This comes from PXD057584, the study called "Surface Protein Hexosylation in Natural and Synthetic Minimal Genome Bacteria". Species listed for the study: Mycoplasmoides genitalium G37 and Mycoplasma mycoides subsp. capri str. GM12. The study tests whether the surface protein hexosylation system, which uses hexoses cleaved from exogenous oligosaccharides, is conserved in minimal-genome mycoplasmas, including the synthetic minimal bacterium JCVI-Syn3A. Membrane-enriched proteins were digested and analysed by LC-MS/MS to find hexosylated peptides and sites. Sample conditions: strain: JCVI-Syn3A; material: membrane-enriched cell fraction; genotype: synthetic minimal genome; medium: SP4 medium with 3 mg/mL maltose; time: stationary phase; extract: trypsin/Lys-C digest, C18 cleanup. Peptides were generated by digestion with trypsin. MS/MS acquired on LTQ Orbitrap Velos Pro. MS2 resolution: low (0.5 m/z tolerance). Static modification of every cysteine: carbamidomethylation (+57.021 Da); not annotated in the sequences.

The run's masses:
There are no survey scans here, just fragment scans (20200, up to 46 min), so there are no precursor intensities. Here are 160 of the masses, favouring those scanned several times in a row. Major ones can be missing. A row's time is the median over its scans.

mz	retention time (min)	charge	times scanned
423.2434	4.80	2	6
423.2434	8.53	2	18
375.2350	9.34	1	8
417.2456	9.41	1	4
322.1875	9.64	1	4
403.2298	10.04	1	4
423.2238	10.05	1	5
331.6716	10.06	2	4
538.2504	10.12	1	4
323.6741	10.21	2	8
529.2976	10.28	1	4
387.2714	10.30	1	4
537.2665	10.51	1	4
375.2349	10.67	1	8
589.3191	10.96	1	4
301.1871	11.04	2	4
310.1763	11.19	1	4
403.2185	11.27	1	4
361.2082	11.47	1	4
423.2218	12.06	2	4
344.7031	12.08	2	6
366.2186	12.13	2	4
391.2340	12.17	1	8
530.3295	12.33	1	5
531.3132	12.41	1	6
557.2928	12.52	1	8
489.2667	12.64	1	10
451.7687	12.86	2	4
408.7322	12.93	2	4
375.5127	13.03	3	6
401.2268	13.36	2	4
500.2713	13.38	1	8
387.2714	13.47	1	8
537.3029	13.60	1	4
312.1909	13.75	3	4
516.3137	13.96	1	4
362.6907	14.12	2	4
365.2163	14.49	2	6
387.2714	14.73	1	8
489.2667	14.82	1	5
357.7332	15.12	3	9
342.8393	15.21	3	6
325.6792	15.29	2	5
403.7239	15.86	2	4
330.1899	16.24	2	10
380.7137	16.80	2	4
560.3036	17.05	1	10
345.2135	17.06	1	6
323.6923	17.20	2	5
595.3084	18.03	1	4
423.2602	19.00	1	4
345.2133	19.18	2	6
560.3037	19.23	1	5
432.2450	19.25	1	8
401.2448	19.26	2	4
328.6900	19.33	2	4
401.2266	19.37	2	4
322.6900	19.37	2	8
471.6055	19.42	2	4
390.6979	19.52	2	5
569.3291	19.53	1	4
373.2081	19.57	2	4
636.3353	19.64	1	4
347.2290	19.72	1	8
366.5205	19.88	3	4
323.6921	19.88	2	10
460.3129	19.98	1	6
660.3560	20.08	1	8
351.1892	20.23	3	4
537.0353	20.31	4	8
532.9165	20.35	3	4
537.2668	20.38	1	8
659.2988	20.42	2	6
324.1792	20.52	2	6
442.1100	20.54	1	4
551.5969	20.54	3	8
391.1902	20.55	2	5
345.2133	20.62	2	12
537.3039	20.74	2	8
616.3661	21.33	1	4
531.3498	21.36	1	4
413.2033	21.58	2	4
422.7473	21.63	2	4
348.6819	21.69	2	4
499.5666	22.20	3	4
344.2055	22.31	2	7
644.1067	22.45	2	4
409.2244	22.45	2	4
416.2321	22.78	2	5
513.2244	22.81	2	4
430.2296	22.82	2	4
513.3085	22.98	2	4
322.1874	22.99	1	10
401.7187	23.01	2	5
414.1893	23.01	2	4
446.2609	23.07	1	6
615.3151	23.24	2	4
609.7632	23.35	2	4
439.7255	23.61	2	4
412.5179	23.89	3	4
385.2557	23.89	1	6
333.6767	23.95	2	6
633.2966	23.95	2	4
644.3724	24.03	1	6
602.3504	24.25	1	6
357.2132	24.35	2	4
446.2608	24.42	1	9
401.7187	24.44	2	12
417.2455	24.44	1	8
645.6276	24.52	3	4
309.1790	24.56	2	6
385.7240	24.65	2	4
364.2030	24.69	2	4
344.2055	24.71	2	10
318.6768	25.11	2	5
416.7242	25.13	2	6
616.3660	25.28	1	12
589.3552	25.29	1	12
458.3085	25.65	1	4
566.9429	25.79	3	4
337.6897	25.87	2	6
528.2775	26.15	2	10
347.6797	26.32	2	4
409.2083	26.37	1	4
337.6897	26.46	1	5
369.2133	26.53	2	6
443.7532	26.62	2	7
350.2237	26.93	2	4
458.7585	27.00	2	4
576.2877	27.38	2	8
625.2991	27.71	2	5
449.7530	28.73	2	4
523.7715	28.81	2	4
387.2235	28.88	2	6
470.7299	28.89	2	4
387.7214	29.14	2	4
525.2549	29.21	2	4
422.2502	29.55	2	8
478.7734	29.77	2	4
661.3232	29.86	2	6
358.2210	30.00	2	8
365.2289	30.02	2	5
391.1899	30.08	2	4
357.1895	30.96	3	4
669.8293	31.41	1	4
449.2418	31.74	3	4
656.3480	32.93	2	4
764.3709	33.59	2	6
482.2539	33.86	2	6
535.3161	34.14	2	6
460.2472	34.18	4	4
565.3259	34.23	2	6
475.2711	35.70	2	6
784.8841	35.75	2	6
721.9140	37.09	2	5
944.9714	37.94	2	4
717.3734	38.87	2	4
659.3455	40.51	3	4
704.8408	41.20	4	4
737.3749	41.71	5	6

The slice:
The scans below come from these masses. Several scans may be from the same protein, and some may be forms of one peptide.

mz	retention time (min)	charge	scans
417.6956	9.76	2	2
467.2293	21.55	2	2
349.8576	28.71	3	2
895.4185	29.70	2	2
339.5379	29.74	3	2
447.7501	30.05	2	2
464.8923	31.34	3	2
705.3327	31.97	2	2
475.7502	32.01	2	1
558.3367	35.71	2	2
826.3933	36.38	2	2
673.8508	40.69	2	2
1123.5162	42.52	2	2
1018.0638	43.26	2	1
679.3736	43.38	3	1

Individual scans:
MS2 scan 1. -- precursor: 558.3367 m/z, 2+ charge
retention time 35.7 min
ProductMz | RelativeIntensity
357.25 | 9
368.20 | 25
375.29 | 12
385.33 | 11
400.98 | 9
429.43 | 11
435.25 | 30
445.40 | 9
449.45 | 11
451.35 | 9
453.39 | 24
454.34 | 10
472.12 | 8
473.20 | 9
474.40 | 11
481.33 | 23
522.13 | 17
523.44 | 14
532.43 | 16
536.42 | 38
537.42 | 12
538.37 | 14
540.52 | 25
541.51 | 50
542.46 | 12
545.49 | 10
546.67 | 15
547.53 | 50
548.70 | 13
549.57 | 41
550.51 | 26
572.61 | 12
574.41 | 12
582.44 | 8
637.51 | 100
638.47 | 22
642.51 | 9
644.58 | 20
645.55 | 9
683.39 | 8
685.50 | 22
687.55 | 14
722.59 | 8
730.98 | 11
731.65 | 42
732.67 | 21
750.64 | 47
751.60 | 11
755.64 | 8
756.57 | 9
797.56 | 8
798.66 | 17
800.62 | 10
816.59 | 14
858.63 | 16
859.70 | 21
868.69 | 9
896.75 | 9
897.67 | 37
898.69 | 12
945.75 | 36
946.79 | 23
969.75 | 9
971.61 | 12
Match: VADVSGIILTK
Est. probability: 90%
From: Signal recognition particle receptor FtsY (ftsY, Q6MTB9, Mycoplasma mycoides)
Ions assigned: b4 385.33 | y4 474.40 | prec-H2O^2 549.57 | b7 642.51 | y6 644.58 | y6 isotope 645.55 | y7 731.65 | y7 isotope 732.67 | b8 755.64 | b9 868.69 | y9 945.75 | y9 isotope 946.79 | b10 969.75

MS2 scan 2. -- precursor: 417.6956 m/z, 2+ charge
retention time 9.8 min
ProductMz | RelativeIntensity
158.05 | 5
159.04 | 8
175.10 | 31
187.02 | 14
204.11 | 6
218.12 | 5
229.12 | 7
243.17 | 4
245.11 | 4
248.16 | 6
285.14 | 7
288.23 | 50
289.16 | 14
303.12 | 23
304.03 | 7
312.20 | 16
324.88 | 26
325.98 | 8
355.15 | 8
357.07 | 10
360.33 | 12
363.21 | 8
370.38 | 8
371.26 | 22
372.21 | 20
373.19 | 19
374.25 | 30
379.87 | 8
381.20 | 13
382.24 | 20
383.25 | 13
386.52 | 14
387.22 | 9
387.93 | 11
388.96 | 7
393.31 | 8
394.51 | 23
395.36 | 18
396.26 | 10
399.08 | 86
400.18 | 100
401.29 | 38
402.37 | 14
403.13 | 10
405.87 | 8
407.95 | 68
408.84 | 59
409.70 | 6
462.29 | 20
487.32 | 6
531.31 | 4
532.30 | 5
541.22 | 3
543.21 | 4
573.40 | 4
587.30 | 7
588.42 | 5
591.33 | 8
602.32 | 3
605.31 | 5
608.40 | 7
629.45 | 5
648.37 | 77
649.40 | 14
Match: DAGEVDTK
Est. probability: 99%
From: Inorganic pyrophosphatase (ppa, A0AAE2JTF1, Mycoplasma mycoides)
Ions assigned: a2 159.04 | b2 187.02 | y2 248.16 | y6^2 324.88 | b4-H2O 355.15 | y7^2 360.33 | y3 363.21 | y4 462.29 | y5-H2O 573.40 | b6 587.30 | y5 591.33 | y6 648.37 | y6 isotope 649.40

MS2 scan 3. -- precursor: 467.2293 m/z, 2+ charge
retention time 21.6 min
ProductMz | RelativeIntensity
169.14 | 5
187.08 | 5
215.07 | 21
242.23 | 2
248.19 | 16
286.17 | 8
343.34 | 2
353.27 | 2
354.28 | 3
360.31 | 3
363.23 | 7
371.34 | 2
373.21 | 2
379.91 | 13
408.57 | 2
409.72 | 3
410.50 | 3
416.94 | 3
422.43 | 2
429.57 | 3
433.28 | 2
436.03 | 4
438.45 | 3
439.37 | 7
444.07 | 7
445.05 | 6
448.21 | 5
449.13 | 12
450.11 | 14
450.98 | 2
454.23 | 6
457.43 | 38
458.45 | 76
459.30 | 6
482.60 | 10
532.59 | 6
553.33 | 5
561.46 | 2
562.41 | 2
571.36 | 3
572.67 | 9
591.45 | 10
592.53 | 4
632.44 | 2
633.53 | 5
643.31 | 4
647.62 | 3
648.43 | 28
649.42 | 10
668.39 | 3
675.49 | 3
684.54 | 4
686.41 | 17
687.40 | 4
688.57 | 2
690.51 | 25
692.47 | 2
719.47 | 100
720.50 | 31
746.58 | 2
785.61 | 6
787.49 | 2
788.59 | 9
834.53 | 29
Compared with scan 2, this peptide measures about 99.07 Da heavier. Shared peaks include that scan's y2, y3, y5 and y6. Moved by the same mass: that scan's b2 to 286.17 (b3 here), b6 to 686.41 (b7 here).
Match: VDAGEVDTK
Est. probability: 99%
From: Inorganic pyrophosphatase (ppa, A0AAE2JTF1, Mycoplasma mycoides)
Ions assigned: b2 215.07 | y2 248.19 | b3 286.17 | b4 343.34 | y3 363.23 | b5-H2O 454.23 | prec-H2O^2 458.45 | b6-H2O 553.33 | b6 571.36 | y5 591.45 | y5 isotope 592.53 | y6 648.43 | y6 isotope 649.42 | b7-H2O 668.39 | b7 686.41 | b7 isotope 687.40 | y7 719.47 | y7 isotope 720.50 | b8 787.49 | y8 834.53

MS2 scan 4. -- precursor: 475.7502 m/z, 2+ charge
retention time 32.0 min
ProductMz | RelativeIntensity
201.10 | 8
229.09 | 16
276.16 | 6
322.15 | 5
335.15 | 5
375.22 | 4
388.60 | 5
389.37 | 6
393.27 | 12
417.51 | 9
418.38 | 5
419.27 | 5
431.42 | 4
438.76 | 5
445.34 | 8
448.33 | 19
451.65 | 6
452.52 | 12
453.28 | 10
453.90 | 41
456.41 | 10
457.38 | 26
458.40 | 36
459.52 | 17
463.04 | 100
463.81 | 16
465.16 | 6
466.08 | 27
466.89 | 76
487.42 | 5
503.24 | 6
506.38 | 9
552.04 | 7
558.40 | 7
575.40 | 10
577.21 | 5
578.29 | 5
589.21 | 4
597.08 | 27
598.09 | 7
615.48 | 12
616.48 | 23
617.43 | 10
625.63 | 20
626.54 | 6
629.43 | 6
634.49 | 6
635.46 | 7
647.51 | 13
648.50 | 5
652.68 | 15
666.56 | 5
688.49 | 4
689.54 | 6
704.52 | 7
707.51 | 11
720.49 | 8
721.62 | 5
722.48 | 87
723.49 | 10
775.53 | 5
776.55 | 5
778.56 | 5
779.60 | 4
Match: VESEIAFR
Est. probability: 99%
From: UDP-glucose 4-epimerase (TS59_1066, A0A7U5AZI1, Mycoplasma mycoides)
Ions assigned: a2 201.10 | b2 229.09 | y2 322.15 | y3-H2O 375.22 | y3 393.27 | b4 445.34 | prec-H2O^2 466.89 | y4 506.38 | b5 558.40 | b6 629.43 | y5 635.46 | y6 722.48 | y6 isotope 723.49

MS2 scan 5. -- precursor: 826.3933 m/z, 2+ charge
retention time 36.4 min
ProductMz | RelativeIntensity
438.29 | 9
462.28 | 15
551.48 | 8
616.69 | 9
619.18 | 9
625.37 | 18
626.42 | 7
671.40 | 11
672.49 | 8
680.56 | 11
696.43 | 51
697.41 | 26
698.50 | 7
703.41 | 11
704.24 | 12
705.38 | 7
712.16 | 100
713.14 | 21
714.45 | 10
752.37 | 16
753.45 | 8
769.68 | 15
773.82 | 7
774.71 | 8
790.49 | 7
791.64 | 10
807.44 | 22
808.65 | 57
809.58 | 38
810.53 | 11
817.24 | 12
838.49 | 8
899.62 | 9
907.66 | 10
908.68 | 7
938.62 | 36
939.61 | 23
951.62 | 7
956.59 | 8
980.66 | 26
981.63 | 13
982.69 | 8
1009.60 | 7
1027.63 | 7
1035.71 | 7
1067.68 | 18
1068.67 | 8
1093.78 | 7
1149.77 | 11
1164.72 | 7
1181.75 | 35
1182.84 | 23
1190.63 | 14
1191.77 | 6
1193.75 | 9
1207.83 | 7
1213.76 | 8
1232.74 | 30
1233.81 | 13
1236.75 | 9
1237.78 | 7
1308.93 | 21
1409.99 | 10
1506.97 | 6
Match: ELDINEIEAYNSNK
Est. probability: 99%
From: Thymidine kinase (tdk, Q8VVL0, Mycoplasma mycoides)
Ions assigned: y4 462.28 | y5 625.37 | y5 isotope 626.42 | y6 696.43 | b6 714.45 | y7-H2O 807.44 | y8 938.62 | y8 isotope 939.61 | b8 956.59 | b9-H2O 1009.60 | b9 1027.63 | y9 1067.68 | y9 isotope 1068.67 | y10-NH3 1164.72 | y10 1181.75 | y10 isotope 1182.84 | b10 1190.63 | b10 isotope 1191.77

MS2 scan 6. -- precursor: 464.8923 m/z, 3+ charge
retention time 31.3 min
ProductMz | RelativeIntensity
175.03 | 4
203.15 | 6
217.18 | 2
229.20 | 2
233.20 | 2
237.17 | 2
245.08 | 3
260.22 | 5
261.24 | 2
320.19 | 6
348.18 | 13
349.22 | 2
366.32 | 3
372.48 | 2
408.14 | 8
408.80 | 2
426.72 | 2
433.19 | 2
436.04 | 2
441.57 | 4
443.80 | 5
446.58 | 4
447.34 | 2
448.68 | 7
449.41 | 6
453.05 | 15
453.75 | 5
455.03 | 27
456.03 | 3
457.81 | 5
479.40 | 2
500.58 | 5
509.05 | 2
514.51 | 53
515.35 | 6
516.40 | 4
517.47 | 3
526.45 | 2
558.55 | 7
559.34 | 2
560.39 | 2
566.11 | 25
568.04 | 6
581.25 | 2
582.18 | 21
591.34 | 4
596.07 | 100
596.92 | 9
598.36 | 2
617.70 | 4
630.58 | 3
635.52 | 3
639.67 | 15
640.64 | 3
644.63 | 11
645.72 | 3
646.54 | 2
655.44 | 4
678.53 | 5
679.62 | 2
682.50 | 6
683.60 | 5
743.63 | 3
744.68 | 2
Match: DSYLVHSSDEIK
Est. probability: 99%
From: Thymidine kinase (tdk, Q8VVL0, Mycoplasma mycoides)
Ions assigned: a2 175.03 | b2 203.15 | y2 260.22 | b3-H2O 348.18 | y9^2 514.51 | y5 591.34 | y10^2 596.07 | y11^2 639.67

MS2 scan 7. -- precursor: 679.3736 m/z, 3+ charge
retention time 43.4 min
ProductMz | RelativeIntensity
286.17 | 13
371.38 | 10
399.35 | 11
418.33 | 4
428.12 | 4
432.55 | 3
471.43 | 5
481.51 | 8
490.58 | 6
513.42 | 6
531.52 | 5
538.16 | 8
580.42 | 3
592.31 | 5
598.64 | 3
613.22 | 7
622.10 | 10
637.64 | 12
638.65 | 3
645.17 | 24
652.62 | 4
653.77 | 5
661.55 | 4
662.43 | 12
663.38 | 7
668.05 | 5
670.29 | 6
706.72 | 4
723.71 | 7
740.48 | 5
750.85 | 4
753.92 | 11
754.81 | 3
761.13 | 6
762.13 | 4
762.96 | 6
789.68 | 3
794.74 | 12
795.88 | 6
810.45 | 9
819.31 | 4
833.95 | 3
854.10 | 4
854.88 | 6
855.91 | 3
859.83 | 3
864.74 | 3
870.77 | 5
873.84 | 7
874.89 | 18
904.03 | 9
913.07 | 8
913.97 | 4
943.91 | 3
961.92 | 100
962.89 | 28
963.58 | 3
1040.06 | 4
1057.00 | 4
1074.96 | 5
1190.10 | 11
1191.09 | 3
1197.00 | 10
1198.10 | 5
Match: IVN(deam)GQPALWDSPLILVDGK
Est. probability: 50%
Other candidates: IVNGQ(deam)PALWDSPLILVDGK (10%); another sequence or form (40%)
From: Thymidine kinase (tdk, Q8VVL0, Mycoplasma mycoides), if the peptide is right
Ions assigned, taking the likeliest candidate: y4 418.33 | y9^2 471.43 | y11^2 622.10 | y7-NH3 740.48 | y18^2 961.92

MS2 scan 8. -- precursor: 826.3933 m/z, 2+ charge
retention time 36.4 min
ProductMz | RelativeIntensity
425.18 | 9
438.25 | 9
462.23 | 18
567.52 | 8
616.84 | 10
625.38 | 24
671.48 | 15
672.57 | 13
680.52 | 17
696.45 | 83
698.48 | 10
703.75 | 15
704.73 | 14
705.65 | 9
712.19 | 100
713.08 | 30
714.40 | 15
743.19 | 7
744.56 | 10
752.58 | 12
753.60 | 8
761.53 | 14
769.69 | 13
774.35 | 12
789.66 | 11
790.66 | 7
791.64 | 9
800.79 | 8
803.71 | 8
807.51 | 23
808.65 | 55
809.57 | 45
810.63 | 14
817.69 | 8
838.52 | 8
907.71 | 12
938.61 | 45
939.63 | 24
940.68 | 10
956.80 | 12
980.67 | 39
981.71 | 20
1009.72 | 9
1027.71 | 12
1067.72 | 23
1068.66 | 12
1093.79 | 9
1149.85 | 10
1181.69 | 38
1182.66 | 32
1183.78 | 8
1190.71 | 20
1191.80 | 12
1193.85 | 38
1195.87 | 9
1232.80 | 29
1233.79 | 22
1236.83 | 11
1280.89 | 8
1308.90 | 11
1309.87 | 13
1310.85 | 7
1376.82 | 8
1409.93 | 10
Same precursor as scan 5 and at about the same time. Shared peaks include scan 5's b9, b10, y4, y5, y6, y8, y9 and y10.
Match: ELDINEIEAYNSNK
Est. probability: 99%
From: Thymidine kinase (tdk, Q8VVL0, Mycoplasma mycoides)
Ions assigned: y4 462.23 | b5-H2O 567.52 | y5 625.38 | y6 696.45 | b6 714.40 | y7-H2O 807.51 | prec-H2O^2 817.69 | y8 938.61 | y8 isotope 939.63 | b9 1027.71 | y9 1067.72 | y9 isotope 1068.66 | y10 1181.69 | y10 isotope 1182.66 | b10 1190.71 | b10 isotope 1191.80

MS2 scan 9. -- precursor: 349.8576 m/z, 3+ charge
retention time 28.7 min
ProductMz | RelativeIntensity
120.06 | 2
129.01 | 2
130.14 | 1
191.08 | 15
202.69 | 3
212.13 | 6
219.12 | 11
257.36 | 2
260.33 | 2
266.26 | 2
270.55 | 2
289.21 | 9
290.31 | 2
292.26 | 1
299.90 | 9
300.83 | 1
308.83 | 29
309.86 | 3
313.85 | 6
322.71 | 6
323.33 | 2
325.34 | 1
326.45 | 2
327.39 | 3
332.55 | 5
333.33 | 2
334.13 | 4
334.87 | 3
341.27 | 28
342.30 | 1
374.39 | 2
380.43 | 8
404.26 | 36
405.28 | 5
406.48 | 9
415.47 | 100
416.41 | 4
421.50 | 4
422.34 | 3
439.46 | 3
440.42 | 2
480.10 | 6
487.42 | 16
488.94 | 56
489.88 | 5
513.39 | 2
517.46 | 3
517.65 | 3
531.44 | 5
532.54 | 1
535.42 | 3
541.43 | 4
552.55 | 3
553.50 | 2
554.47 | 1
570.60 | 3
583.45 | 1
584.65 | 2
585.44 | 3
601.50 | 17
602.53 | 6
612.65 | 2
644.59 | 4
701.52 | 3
Match: AFKPSIDNR
Est. probability: 98%
From: Thymidine kinase (tdk, Q8VVL0, Mycoplasma mycoides)
Ions assigned: immonium F 120.06 | a2 191.08 | b2 219.12 | y2 289.21 | b6^2 322.71 | b7^2 380.43 | y3 404.26 | y3 isotope 405.28 | y7-H2O^2 406.48 | y7^2 415.47 | y8^2 488.94 | y4 517.46 | b5 531.44 | b5 isotope 532.54 | b6 644.59 | y6 701.52

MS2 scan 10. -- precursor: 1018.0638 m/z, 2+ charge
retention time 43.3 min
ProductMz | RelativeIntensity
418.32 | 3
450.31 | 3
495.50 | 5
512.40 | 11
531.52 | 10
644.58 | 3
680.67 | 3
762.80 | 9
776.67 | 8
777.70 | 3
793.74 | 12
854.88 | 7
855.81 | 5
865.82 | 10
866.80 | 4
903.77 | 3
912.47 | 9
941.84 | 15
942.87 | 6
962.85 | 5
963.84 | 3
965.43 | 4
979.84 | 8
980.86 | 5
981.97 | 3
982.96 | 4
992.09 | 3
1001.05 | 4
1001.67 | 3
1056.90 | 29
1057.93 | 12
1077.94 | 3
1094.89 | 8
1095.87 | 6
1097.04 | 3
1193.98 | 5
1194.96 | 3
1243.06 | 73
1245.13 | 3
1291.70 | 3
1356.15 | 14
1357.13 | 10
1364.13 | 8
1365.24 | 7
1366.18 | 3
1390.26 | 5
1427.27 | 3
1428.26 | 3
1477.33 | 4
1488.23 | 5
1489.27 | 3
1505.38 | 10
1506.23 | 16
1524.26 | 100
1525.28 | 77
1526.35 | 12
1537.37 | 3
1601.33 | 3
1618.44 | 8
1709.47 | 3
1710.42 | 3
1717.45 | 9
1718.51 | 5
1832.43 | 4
Match: IVNGQPALWDSPLILVDGK
Est. probability: 99%
From: Thymidine kinase (tdk, Q8VVL0, Mycoplasma mycoides)
Ions assigned: b5-NH3 495.50 | b5 512.40 | y5 531.52 | y6 644.58 | b7 680.67 | y14^2 762.80 | b8-NH3 776.67 | b8-NH3 isotope 777.70 | b8 793.74 | y8 854.88 | y8 isotope 855.81 | y17^2 912.47 | y9 941.84 | y9 isotope 942.87 | b9-NH3 962.85 | b9-NH3 isotope 963.84 | b9 979.84 | b9 isotope 980.86 | y10 1056.90 | y10 isotope 1057.93 | b10-NH3 1077.94 | b10 1094.89 | b10 isotope 1095.87 | y11 1243.06 | y12 1356.15 | y12 isotope 1357.13 | a13 1364.13 | y13 1427.27 | y13 isotope 1428.26 | b14-NH3 1488.23 | b14-NH3 isotope 1489.27 | y14-H2O 1506.23 | y14 1524.26 | y14 isotope 1525.28 | b15-NH3 1601.33 | b16 1717.45 | b16 isotope 1718.51 | b17 1832.43

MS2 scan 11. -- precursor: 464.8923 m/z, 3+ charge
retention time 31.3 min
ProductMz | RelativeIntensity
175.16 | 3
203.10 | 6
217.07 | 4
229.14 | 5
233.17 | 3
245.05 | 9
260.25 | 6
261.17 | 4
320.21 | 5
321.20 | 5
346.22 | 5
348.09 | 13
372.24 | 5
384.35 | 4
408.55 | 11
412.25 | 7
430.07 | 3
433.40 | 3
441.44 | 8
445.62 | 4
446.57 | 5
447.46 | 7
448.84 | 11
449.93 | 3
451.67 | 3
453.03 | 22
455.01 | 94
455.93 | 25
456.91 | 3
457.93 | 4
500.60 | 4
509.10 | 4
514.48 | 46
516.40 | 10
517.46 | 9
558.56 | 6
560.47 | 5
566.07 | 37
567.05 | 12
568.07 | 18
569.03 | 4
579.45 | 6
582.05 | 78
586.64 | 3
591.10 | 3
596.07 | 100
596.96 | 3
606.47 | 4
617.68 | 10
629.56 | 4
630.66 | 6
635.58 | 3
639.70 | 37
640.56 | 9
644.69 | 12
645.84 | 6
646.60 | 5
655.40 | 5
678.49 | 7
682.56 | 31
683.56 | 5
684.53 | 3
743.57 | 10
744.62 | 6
Same precursor as scan 6 and at about the same time. Recurring here: that scan's b2, y2, y9^2, y10^2 and y11^2.
Match: DSYLVHSSDEIK
Est. probability: 99%
From: Thymidine kinase (tdk, Q8VVL0, Mycoplasma mycoides)
Ions assigned: b2 203.10 | y2 260.25 | b3-H2O 348.09 | y7^2 408.55 | y8-H2O^2 448.84 | y9^2 514.48 | y10^2 596.07 | y11^2 639.70

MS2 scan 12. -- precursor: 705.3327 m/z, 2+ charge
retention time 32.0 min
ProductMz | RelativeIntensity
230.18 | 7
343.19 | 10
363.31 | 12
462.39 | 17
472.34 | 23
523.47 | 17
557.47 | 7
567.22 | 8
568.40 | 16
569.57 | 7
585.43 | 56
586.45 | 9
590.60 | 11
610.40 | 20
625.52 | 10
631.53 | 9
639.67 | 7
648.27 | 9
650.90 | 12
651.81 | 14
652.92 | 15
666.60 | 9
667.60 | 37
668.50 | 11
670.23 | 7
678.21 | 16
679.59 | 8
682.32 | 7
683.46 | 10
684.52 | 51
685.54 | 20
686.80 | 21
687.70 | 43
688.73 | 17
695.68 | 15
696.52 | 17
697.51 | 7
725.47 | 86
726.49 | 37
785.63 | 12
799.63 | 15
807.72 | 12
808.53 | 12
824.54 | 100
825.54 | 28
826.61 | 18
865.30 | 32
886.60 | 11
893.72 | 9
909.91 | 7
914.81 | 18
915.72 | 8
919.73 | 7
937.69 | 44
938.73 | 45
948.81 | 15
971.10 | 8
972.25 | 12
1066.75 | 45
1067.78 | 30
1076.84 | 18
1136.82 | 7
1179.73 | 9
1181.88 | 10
Compared with scan 5, the neutral mass is about 242.12 Da lighter. Shared peaks include scan 5's y4, y5 and y8. Shifted by that mass: scan 5's b6 to 472.34 (b4 here), b9 to 785.63 (b7 here), y9 to 825.54 (y7 here).
Match: DINEIEAYNSNK
Est. probability: 99%
From: Thymidine kinase (tdk, Q8VVL0, Mycoplasma mycoides)
Ions assigned: b3 343.19 | y4 462.39 | b4 472.34 | a5 557.47 | b5-NH3 568.40 | b5-NH3 isotope 569.57 | b5 585.43 | b5 isotope 586.45 | y5 625.52 | b7 785.63 | y7-NH3 808.53 | y7 825.54 | y7 isotope 826.61 | y8 938.73

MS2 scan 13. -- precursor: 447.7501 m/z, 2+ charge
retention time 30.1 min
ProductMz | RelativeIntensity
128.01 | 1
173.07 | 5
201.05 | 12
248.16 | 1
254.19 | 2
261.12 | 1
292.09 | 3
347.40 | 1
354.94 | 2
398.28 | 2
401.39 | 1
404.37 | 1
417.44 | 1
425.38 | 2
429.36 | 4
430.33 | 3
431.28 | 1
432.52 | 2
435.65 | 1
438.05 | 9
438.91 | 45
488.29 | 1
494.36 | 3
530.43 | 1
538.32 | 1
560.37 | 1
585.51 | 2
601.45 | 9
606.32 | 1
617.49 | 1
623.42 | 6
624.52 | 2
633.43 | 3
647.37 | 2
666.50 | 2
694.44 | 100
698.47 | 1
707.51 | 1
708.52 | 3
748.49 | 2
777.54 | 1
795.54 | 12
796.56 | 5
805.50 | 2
Match: VTAEFVTK
Est. probability: 99%
From: Thymidine kinase (tdk, Q8VVL0, Mycoplasma mycoides)
Ions assigned: a2 173.07 | b2 201.05 | y7^2 398.28 | prec-H2O^2 438.91 | y4 494.36 | y5 623.42 | y5 isotope 624.52 | y6 694.44 | b7 748.49 | y7 795.54 | y7 isotope 796.56

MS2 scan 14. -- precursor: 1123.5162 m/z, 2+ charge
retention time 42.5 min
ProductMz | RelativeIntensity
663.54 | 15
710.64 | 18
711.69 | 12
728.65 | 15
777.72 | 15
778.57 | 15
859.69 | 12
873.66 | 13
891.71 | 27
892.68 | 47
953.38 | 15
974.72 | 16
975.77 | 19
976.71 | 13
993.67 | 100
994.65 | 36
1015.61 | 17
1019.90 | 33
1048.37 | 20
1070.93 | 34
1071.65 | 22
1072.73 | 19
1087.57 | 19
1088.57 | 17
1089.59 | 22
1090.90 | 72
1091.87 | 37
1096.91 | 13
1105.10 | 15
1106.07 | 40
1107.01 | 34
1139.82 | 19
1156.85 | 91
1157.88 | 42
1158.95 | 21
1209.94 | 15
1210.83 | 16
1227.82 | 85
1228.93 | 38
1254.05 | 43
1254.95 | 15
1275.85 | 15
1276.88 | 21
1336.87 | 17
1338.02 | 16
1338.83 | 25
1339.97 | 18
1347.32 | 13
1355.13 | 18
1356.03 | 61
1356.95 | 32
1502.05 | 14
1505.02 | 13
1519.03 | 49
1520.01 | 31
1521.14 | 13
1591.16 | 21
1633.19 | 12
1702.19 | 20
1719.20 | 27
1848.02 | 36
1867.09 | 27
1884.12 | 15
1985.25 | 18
Match: DALVESLYQAYTDNDWTNK
Est. probability: 99%
From: Signal recognition particle receptor FtsY (ftsY, Q6MTB9, Mycoplasma mycoides)
Ions assigned: y5 663.54 | b7-H2O 710.64 | b7 728.65 | y6 777.72 | b8-H2O 873.66 | b8 891.71 | y7 892.68 | y8-H2O 975.77 | y8-H2O isotope 976.71 | y8 993.67 | y8 isotope 994.65 | b9 1019.90 | b10 1090.90 | b10 isotope 1091.87 | y9-NH3 1139.82 | y9 1156.85 | y9 isotope 1157.88 | y10-H2O 1209.94 | y10-NH3 1210.83 | y10 1227.82 | y10 isotope 1228.93 | b11 1254.05 | b11 isotope 1254.95 | b12-H2O 1336.87 | b12-H2O isotope 1338.02 | y11-NH3 1338.83 | y11-NH3 isotope 1339.97 | b12 1355.13 | y11 1356.03 | y11 isotope 1356.95 | y12-NH3 1502.05 | y12 1519.03 | y12 isotope 1520.01 | y14 1719.20 | y15 1848.02 | b16-H2O 1867.09

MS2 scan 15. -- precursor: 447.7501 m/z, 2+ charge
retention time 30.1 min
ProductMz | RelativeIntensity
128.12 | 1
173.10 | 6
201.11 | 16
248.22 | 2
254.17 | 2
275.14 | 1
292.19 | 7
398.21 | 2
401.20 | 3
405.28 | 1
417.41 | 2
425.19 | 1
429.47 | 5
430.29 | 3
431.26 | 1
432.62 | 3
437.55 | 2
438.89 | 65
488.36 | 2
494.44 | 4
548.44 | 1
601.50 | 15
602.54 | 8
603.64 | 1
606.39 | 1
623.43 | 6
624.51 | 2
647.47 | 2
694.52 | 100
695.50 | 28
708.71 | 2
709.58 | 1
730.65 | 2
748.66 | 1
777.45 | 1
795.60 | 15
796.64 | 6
Same precursor as scan 13 and at about the same time. Recurring here: that scan's b2, y4, y5, y6 and y7.
Match: VTAEFVTK
Est. probability: 99%
From: Thymidine kinase (tdk, Q8VVL0, Mycoplasma mycoides)
Ions assigned: a2 173.10 | b2 201.11 | y2 248.22 | b3-H2O 254.17 | b4 401.20 | prec-H2O^2 438.89 | y4 494.44 | y5 623.43 | y5 isotope 624.51 | b6 647.47 | y6 694.52 | y6 isotope 695.50 | y7 795.60 | y7 isotope 796.64

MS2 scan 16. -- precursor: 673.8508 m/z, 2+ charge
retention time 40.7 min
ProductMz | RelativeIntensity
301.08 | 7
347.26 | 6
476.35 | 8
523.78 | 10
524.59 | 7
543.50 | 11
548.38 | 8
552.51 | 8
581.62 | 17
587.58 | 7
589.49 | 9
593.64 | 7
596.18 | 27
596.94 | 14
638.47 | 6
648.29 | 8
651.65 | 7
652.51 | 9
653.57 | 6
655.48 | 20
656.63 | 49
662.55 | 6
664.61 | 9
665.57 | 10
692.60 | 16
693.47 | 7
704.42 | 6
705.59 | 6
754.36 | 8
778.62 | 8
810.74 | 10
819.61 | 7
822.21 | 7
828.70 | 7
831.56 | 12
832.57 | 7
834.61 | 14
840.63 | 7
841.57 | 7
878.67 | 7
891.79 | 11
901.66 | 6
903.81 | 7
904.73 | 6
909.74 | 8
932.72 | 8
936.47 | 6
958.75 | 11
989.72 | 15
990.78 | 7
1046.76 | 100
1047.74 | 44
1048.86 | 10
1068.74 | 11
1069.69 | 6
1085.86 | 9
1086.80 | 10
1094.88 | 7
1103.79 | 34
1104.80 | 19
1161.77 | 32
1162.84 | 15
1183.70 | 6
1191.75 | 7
Match: NADPASVVFDAIK
Est. probability: 99%
From: Signal recognition particle receptor FtsY (ftsY, Q6MTB9, Mycoplasma mycoides)
Ions assigned: b3 301.08 | y11^2 581.62 | y5 593.64 | b7-NH3 638.47 | b7 655.48 | y6 692.60 | y6 isotope 693.47 | b8 754.36 | y8 878.67 | b9 901.66 | y9-NH3 932.72 | y10 1046.76 | y10 isotope 1047.74 | y11 1161.77 | y11 isotope 1162.84 | b12-NH3 1183.70

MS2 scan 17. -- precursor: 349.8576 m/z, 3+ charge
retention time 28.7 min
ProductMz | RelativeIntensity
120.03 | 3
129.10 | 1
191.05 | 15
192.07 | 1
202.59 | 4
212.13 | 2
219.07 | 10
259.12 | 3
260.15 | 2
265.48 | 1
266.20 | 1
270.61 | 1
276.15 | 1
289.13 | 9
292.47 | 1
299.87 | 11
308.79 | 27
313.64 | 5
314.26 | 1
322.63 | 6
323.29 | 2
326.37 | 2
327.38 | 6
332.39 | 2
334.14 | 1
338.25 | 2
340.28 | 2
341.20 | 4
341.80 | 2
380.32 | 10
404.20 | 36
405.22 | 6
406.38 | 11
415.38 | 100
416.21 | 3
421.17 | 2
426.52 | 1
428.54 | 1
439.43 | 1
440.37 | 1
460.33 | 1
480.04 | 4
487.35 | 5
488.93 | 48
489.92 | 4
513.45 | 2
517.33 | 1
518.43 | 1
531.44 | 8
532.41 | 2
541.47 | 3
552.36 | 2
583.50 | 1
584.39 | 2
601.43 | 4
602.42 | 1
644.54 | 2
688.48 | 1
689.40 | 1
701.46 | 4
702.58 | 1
The same precursor as scan 9 and at about the same time. The peaks in common include scan 9's b5, b6^2, b7^2, y2, y3, y6, y7^2 and y8^2.
Match: AFKPSIDNR
Est. probability: 99%
From: Thymidine kinase (tdk, Q8VVL0, Mycoplasma mycoides)
Ions assigned: immonium F 120.03 | a2 191.05 | y3^2 202.59 | b2 219.07 | y4^2 259.12 | y2 289.13 | b6^2 322.63 | b7^2 380.32 | y3 404.20 | y3 isotope 405.22 | y7-H2O^2 406.38 | y7^2 415.38 | y8^2 488.93 | b5 531.44 | b5 isotope 532.41 | y6 701.46 | y6 isotope 702.58

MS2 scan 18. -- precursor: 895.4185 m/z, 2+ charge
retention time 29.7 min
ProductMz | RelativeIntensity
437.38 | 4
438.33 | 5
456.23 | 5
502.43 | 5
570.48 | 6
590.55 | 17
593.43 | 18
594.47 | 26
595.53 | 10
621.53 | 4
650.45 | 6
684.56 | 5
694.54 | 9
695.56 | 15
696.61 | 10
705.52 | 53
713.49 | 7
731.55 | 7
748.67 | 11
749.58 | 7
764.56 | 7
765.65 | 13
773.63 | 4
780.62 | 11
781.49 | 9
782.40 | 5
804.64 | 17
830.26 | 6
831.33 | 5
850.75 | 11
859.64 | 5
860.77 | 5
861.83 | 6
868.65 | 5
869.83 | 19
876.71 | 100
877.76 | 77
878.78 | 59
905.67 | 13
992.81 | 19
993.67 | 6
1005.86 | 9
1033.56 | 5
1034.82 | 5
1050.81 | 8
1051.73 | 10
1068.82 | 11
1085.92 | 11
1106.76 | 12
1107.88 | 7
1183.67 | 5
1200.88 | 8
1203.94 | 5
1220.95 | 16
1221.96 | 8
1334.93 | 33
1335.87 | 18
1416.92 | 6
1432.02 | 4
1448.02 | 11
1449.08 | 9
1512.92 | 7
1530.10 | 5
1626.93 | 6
Match: none found

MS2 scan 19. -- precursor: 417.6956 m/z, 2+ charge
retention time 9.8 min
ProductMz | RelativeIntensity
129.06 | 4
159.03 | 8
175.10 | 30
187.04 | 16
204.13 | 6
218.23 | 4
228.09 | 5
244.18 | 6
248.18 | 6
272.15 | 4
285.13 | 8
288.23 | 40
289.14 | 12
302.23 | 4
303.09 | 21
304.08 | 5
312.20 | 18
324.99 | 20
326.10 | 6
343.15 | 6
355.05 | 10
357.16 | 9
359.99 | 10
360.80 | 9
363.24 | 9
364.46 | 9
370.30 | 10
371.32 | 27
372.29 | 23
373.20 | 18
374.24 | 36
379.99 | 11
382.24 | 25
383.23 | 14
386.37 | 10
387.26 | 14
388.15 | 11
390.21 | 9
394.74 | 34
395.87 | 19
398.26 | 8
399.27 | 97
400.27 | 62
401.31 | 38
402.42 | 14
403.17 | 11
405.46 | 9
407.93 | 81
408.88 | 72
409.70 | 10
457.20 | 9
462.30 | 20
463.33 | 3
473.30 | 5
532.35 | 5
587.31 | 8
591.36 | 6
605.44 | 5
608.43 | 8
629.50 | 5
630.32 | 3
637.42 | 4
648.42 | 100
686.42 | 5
The same precursor as scan 2 and at about the same time. Shared peaks include that scan's b2, b6, y2, y3, y4, y5, y6 and y6^2.
Match: DAGEVDTK
Est. probability: 99%
From: Inorganic pyrophosphatase (ppa, A0AAE2JTF1, Mycoplasma mycoides)
Ions assigned: y1-H2O 129.06 | a2 159.03 | b2 187.04 | b3 244.18 | y2 248.18 | y6^2 324.99 | y3 363.24 | y4 462.30 | y4 isotope 463.33 | b6 587.31 | y5 591.36 | y6 648.42

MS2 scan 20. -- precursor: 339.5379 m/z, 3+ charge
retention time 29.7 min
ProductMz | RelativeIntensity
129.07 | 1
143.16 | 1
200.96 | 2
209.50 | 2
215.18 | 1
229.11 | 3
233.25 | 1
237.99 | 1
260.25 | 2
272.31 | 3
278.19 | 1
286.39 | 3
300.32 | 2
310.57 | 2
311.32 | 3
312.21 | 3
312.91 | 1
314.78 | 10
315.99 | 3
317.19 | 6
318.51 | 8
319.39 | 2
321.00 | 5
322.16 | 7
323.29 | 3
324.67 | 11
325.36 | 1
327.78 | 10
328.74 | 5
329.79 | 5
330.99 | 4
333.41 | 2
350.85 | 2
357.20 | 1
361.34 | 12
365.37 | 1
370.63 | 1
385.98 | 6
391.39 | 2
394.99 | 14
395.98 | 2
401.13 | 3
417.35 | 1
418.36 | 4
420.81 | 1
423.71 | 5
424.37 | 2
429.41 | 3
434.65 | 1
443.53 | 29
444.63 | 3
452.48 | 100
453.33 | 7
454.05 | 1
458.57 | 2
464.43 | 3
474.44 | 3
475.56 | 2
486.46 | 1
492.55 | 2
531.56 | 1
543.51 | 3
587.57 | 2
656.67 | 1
Match: not identified

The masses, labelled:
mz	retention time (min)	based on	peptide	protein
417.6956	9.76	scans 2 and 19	DAGEVDTK	ppa
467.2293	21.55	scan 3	VDAGEVDTK	ppa
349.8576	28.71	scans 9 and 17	AFKPSIDNR	tdk
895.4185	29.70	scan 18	no label	-
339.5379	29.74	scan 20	no label	-
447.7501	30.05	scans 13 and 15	VTAEFVTK	tdk
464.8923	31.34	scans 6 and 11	DSYLVHSSDEIK	tdk
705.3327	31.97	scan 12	DINEIEAYNSNK	tdk
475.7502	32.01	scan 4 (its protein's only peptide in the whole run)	VESEIAFR	UDP-glucose 4-epimerase (A0A7U5AZI1) (rests on one peptide)
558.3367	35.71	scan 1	VADVSGIILTK	ftsY
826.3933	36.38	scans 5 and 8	ELDINEIEAYNSNK	tdk
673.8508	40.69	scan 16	NADPASVVFDAIK	ftsY
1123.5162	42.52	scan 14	DALVESLYQAYTDNDWTNK	ftsY
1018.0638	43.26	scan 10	IVNGQPALWDSPLILVDGK	tdk
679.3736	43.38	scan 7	IVN(deam)GQPALWDSPLILVDGK (uncertain)	tdk, if the peptide is right

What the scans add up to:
- Scans 1, 14 and 16: 3 peptides of Signal recognition particle receptor FtsY (ftsY, Q6MTB9, Mycoplasma mycoides). These scans cover residues 156-174, 253-265 and 333-343 of its 400 residues.
- Scans 2, 3 and 19: 2 peptides of Inorganic pyrophosphatase (ppa, A0AAE2JTF1, Mycoplasma mycoides). These scans cover residues 86-94 of its 186 residues.
- Scans 5, 6, 8, 9, 10, 11, 12, 13, 15 and 17: 6 peptides of Thymidine kinase (tdk, Q8VVL0, Mycoplasma mycoides). These scans cover residues 3-16, 51-59, 74-85, 148-155 and 173-191 of its 209 residues. Scan 7 may belong here too.